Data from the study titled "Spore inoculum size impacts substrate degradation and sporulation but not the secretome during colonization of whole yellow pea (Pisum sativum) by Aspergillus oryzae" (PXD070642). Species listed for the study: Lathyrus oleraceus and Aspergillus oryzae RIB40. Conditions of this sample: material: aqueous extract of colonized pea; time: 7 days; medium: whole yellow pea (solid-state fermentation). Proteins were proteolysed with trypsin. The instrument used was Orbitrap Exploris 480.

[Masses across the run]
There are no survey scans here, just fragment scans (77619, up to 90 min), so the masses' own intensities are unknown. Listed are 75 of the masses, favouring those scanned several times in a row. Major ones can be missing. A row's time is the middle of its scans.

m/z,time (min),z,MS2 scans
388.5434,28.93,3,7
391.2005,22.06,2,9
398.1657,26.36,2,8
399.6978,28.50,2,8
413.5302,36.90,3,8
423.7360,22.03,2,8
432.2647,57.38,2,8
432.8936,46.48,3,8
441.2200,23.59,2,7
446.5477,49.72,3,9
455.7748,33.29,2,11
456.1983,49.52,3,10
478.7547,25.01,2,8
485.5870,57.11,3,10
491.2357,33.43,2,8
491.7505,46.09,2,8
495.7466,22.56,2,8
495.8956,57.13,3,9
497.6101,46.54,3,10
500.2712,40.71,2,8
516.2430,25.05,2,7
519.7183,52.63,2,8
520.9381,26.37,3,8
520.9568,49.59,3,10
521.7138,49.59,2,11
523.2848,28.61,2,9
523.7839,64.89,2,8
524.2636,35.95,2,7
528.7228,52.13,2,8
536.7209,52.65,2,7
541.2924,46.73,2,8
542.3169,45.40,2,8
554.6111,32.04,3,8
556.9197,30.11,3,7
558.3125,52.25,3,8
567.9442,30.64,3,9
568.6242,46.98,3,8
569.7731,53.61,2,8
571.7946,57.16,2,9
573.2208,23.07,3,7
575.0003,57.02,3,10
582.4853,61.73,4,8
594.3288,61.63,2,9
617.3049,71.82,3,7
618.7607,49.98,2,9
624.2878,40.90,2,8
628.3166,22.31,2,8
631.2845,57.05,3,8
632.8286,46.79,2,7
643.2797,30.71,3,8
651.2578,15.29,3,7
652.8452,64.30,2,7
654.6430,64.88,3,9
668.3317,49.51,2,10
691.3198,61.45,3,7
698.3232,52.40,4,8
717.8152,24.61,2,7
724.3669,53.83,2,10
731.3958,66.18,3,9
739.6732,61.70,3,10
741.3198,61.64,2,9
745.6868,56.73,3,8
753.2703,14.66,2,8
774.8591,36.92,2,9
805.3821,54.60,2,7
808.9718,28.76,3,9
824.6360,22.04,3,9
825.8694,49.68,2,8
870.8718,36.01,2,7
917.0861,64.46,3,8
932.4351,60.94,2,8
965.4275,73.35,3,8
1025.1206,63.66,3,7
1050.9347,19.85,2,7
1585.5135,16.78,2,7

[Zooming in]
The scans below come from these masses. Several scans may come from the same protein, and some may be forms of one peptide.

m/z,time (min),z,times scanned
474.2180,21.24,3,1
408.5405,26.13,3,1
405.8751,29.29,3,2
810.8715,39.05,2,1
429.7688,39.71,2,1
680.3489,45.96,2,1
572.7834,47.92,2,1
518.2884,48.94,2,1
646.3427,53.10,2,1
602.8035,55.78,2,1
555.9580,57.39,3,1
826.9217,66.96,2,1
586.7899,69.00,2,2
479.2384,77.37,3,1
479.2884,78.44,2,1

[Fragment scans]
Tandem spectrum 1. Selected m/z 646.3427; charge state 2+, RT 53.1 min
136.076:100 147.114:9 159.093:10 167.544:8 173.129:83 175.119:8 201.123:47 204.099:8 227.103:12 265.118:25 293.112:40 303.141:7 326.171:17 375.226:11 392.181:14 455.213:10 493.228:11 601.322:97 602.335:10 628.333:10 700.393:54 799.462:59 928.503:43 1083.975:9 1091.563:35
Top hit: SLYEVVPEVEK
Probability correct: 99%
From: DNA, SC011 (AO090011000066, Q2U1E1)
Peaks accounted for:
Imm-Y: 136.076
y1+: 147.114
a2+: 173.129
b2+: 201.123
internal PE: 227.103
internal YE-CO: 265.118
internal YE: 293.112
internal VPE: 326.171
y3+: 375.226
internal YEV: 392.181
internal PEVE: 455.213
b4+: 493.228
y5+: 601.322
y6+: 700.393
y7+: 799.462
y8+: 928.503
y9+: 1091.563

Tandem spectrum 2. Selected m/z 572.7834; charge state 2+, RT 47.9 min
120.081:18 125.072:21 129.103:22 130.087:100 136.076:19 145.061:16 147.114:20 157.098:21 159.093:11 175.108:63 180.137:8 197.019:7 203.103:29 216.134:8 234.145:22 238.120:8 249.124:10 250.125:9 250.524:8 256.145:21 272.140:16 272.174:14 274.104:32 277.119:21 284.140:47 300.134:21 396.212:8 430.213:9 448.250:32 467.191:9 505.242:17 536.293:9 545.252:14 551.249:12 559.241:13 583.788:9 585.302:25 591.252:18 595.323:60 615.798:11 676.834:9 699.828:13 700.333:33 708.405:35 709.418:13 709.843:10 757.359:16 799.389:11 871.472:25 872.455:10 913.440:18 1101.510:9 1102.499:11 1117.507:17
Top hit: SGEYLFATTR
Probability correct: 90%
From: DNA, SC023 (AO090023000419, Q2UHJ8)
Peaks accounted for:
Imm-F: 120.081
Imm-Y: 136.076
b2+: 145.061
b3+: 274.104
y4+: 448.250
y5+: 595.323
y6+: 708.405
y7+: 871.472

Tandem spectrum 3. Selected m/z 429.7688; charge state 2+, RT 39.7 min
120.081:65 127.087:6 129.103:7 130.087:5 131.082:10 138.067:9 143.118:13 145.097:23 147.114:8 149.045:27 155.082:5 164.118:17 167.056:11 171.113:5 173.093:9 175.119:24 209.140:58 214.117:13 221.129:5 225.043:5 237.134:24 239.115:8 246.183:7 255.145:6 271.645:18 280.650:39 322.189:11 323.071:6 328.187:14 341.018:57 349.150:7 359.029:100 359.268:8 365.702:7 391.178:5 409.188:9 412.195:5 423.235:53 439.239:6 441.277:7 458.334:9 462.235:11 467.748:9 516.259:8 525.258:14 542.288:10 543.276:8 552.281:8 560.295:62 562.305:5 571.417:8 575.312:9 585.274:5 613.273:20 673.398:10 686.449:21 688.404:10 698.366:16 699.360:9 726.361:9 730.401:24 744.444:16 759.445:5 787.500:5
Top hit: ATDIVIVK
Probability correct: 90%
From: DNA, SC011 (AO090011000066, Q2U1E1)
Peaks accounted for:
y1-H2O+: 129.103
y1-NH3+: 130.087
a2+: 145.097
y1+: 147.114
b2-H2O+: 155.082
b2+: 173.093
y2+: 246.183
y3+: 359.268
y4+: 458.334
y5+: 571.417
y6+: 686.449
y7+: 787.500
Probable co-eluting peptide: HVDGFGIHTFR, charge 3, m/z 429.22; its peaks: y1+ 175.119, b2+ 237.134, y2+ 322.189, b4+ 409.188, y3+ 423.235, y4+ 560.295, b6+ 613.273, b7+ 726.361, y6+ 730.401

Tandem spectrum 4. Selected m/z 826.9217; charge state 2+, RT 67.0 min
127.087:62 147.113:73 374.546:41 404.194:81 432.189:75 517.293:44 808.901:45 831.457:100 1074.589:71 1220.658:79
Top hit: GPGGYFEISNIEQIK picked at isotope +1
Probability correct: 85%
From: Methylthioribulose-1-phosphate dehydratase (mde1, Q2UUH5)
Peaks accounted for:
a2+: 127.087
y1+: 147.113
a5+: 404.194
b5+: 432.189
y4+: 517.293
y7+: 831.457
y10+: 1220.658

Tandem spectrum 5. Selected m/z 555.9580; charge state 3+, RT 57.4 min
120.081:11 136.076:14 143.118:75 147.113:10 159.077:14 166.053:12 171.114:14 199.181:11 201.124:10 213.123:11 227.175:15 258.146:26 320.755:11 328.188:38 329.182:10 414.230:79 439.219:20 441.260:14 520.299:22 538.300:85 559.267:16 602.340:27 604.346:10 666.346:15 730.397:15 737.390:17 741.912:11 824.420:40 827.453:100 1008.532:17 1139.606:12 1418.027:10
Top hit: AVSAVTEALSAQVYEK
Probability correct: 99%
From: Arginase (AO090003000697, Q2UKS1)
Peaks accounted for:
Imm-Y: 136.076
a2+: 143.118
y1+: 147.113
b2+: 171.114
b3+: 258.146
b4+: 329.182
y3+: 439.219
y5+: 666.346
y6+: 737.390
y7+: 824.420
y9+: 1008.532

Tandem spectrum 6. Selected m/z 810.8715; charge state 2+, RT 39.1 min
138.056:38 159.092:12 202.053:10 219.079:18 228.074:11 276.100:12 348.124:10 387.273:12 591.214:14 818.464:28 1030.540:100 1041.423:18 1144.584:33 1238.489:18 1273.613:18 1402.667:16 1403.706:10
Top hit: AM[+15.9949]EENPDTC[+57.0215]AVLVR
Probability correct: 90%
From: Methylthioribulose-1-phosphate dehydratase (mde1, Q2UUH5)
Peaks accounted for:
b2+: 219.079
b3+: 348.124
y3+: 387.273
b5+: 591.214
y7+: 818.464
y9+: 1030.540
y10+: 1144.584
y11+: 1273.613
y12+: 1402.667

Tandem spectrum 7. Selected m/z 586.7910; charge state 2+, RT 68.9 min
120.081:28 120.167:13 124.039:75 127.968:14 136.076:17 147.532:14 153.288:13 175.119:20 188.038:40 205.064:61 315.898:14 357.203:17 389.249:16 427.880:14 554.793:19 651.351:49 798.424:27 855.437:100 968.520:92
Top hit: GM[+15.9949]LGFFDTLR
Probability correct: 99%
From: Methylthioribulose-1-phosphate dehydratase (mde1, Q2UUH5)
Peaks accounted for:
Imm-F: 120.081
y1+: 175.119
b2+: 205.064
y3+: 389.249
precursor-CH4SO++: 554.793
y5+: 651.351
y6+: 798.424
y7+: 855.437
y8+: 968.520

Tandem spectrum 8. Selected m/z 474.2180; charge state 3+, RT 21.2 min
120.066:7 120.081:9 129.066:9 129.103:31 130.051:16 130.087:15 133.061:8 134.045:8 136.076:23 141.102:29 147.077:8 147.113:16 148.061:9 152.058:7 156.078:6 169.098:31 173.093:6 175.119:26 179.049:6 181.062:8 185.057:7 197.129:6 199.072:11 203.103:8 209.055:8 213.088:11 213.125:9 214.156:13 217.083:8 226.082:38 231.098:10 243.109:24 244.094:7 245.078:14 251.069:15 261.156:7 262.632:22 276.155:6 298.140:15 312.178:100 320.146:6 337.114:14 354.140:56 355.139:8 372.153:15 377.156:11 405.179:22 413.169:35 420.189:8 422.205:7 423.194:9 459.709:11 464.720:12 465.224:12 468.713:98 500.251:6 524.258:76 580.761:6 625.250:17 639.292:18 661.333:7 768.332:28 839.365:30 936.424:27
Top hit: ENQIPAEDPDHR
Probability correct: 99%
From: Arginase (AO090003000697, Q2UKS1)
Peaks accounted for:
internal PA-CO: 141.102
internal PA: 169.098
y1+: 175.119
internal DP: 213.088
internal ED-CO: 217.083
b2-H2O+: 226.082
internal NQ: 243.109
b2+: 244.094
internal ED: 245.078
y4++: 262.632
internal PAE: 298.140
y2+: 312.178
y5++: 320.146
b3-H2O+: 354.140
b3+: 372.153
internal PAED: 413.169
y7++: 420.189
y8-H2O++: 459.709
y8++: 468.713
y4+: 524.258
internal PAEDPD: 625.250
y5+: 639.292
y6+: 768.332
y7+: 839.365
y8+: 936.424

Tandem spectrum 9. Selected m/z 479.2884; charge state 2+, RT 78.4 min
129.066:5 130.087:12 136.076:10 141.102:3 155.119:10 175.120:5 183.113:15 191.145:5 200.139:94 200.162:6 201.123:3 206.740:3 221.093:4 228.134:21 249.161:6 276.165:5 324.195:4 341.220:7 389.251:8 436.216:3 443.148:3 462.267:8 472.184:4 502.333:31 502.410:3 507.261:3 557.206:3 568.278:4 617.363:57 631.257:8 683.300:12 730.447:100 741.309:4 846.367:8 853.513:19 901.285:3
Top hit: NLLDLLTR
Probability correct: 99%
From: DNA, SC011 (AO090011000066, Q2U1E1)
Peaks accounted for:
y1+: 175.120
a2+: 200.139
b2+: 228.134
y2+: 276.165
b3-NH3+: 324.195
b3+: 341.220
y3+: 389.251
y4+: 502.333
y5+: 617.363
y6+: 730.447

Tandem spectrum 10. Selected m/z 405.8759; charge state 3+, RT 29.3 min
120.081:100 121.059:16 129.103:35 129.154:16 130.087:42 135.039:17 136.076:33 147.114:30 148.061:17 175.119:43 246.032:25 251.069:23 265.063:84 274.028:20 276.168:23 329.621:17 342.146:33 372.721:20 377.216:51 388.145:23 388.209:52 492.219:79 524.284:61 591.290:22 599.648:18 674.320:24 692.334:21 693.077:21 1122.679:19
Top hit: YRGDVTFTTR
Probability correct: 98%
From: DNA, SC023 (AO090023000419, Q2UHJ8)
Peaks accounted for:
Imm-F: 120.081
Imm-Y: 136.076
y1+: 175.119
y2+: 276.168
y3+: 377.216
b4+: 492.219
y4+: 524.284
b5+: 591.290
b6-H2O+: 674.320
b6+: 692.334

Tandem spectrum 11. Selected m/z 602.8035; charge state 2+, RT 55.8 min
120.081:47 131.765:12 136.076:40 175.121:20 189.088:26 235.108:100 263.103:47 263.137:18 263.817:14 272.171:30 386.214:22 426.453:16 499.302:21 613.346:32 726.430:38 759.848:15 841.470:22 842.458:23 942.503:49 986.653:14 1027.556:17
Top hit: DFTDLNLNPR
Probability correct: 99%
From: DNA, SC011 (AO090011000066, Q2U1E1)
Peaks accounted for:
Imm-F: 120.081
y1+: 175.121
a2+: 235.108
b2+: 263.103
y2+: 272.171
y3+: 386.214
y4+: 499.302
y5+: 613.346
y6+: 726.430
y8+: 942.503

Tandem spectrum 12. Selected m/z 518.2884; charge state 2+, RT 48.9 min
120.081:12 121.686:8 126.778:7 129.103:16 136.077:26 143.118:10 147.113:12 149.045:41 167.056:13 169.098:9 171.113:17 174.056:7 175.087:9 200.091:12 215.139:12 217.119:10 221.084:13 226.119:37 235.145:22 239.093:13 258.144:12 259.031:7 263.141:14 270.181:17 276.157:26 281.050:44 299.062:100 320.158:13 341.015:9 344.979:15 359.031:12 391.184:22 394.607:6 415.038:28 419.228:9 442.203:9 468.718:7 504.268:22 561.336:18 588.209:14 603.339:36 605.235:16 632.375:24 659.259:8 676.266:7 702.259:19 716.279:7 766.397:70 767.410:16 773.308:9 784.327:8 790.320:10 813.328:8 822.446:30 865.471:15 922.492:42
Top hit: LGVYVIDEK
Probability correct: 99%
From: DNA, SC023 (AO090023000419, Q2UHJ8)
Peaks accounted for:
y1-H2O+: 129.103
Imm-Y: 136.077
a2+: 143.118
y1+: 147.113
b2+: 171.113
y2-H2O+: 258.144
b3+: 270.181
y2+: 276.157
y3+: 391.184
internal GVYV: 419.228
y4+: 504.268
y5+: 603.339
y6+: 766.397
y7+: 865.471
y8+: 922.492

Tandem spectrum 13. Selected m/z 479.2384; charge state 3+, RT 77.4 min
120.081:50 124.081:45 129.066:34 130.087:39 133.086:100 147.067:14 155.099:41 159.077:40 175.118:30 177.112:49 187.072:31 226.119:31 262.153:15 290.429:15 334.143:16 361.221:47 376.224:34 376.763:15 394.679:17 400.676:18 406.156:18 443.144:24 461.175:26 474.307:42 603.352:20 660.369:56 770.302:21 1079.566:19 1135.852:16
Top hit: DAFEELAGEIVSR
Probability correct: 99%
From: DNA, SC011 (AO090011000066, Q2U1E1)
Peaks accounted for:
Imm-F: 120.081
a2+: 159.077
y1+: 175.118
b2+: 187.072
y2+: 262.153
b3+: 334.143
y3+: 361.221
y4+: 474.307
y5+: 603.352
y6+: 660.369

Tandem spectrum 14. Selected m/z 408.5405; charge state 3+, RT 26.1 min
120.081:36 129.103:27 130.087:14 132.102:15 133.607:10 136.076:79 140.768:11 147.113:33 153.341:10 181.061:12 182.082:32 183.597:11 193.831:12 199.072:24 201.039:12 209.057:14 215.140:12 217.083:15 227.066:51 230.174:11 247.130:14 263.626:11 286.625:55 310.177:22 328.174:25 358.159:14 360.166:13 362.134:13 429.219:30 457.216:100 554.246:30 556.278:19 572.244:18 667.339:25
Top hit: RGNEVIDEYK picked at isotope +1
Probability correct: 99%
From: DNA, SC011 (AO090011000066, Q2U1E1)
Peaks accounted for:
y1-H2O+: 129.103
y1-NH3+: 130.087
Imm-Y: 136.076
y1+: 147.113
y2+: 310.177
b3+: 328.174
internal IDE: 358.159
a4+: 429.219
b4+: 457.216
y4+: 554.246

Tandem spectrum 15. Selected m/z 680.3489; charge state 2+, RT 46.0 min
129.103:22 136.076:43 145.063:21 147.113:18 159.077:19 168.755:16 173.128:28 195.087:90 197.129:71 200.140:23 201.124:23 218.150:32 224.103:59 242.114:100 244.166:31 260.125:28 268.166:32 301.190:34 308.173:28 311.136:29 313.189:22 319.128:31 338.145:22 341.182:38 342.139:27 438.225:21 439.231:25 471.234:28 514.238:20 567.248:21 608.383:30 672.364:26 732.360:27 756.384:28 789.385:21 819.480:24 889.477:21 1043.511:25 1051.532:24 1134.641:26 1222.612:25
Top hit: HGIYVWGDNVAK picked at isotope +1
Probability correct: 99%
From: Methylthioribulose-1-phosphate dehydratase (mde1, Q2UUH5)
Peaks accounted for:
y1-H2O+: 129.103
Imm-Y: 136.076
y1+: 147.113
b2+: 195.087
y2-H2O+: 200.140
y2-NH3+: 201.124
y2+: 218.150
b3+: 308.173
b4+: 471.234
b6+: 756.384
y7+: 789.385
y9+: 1051.532

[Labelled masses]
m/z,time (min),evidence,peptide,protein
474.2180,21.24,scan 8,ENQIPAEDPDHR,Arginase (Q2UKS1)
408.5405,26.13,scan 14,RGNEVIDEYK picked at isotope +1,"DNA, SC011 (Q2U1E1)"
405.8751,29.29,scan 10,YRGDVTFTTR,"DNA, SC023 (Q2UHJ8)"
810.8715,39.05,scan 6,AM[+15.9949]EENPDTC[+57.0215]AVLVR,mde1
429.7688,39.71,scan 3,ATDIVIVK,"DNA, SC011 (Q2U1E1)"
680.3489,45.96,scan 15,HGIYVWGDNVAK picked at isotope +1,mde1
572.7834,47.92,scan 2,SGEYLFATTR,"DNA, SC023 (Q2UHJ8)"
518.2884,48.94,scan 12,LGVYVIDEK,"DNA, SC023 (Q2UHJ8)"
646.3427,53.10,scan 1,SLYEVVPEVEK,"DNA, SC011 (Q2U1E1)"
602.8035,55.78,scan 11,DFTDLNLNPR,"DNA, SC011 (Q2U1E1)"
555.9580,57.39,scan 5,AVSAVTEALSAQVYEK,Arginase (Q2UKS1)
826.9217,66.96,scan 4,GPGGYFEISNIEQIK picked at isotope +1,mde1
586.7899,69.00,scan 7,GM[+15.9949]LGFFDTLR,mde1
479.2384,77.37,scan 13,DAFEELAGEIVSR,"DNA, SC011 (Q2U1E1)"
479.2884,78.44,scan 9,NLLDLLTR,"DNA, SC011 (Q2U1E1)"

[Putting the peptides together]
- Scans 1, 3, 9, 11, 13 and 14: 6 peptides of DNA, SC011 (AO090011000066, Q2U1E1). These scans cover residues 39-48, 79-91, 180-187, 223-233 and 430-447 of its 517 residues.
- Scans 2, 10 and 12: 3 peptides of DNA, SC023 (AO090023000419, Q2UHJ8). These scans cover residues 218-226 and 250-269 of its 360 residues.
- Scans 4, 6, 7 and 15: 4 peptides of Methylthioribulose-1-phosphate dehydratase (mde1, Q2UUH5). These scans cover residues 135-149, 158-167, 187-200 and 202-213 of its 241 residues.
- Scans 5 and 8: 2 peptides of Arginase (AO090003000697, Q2UKS1). These scans cover residues 30-41 and 48-63 of its 286 residues.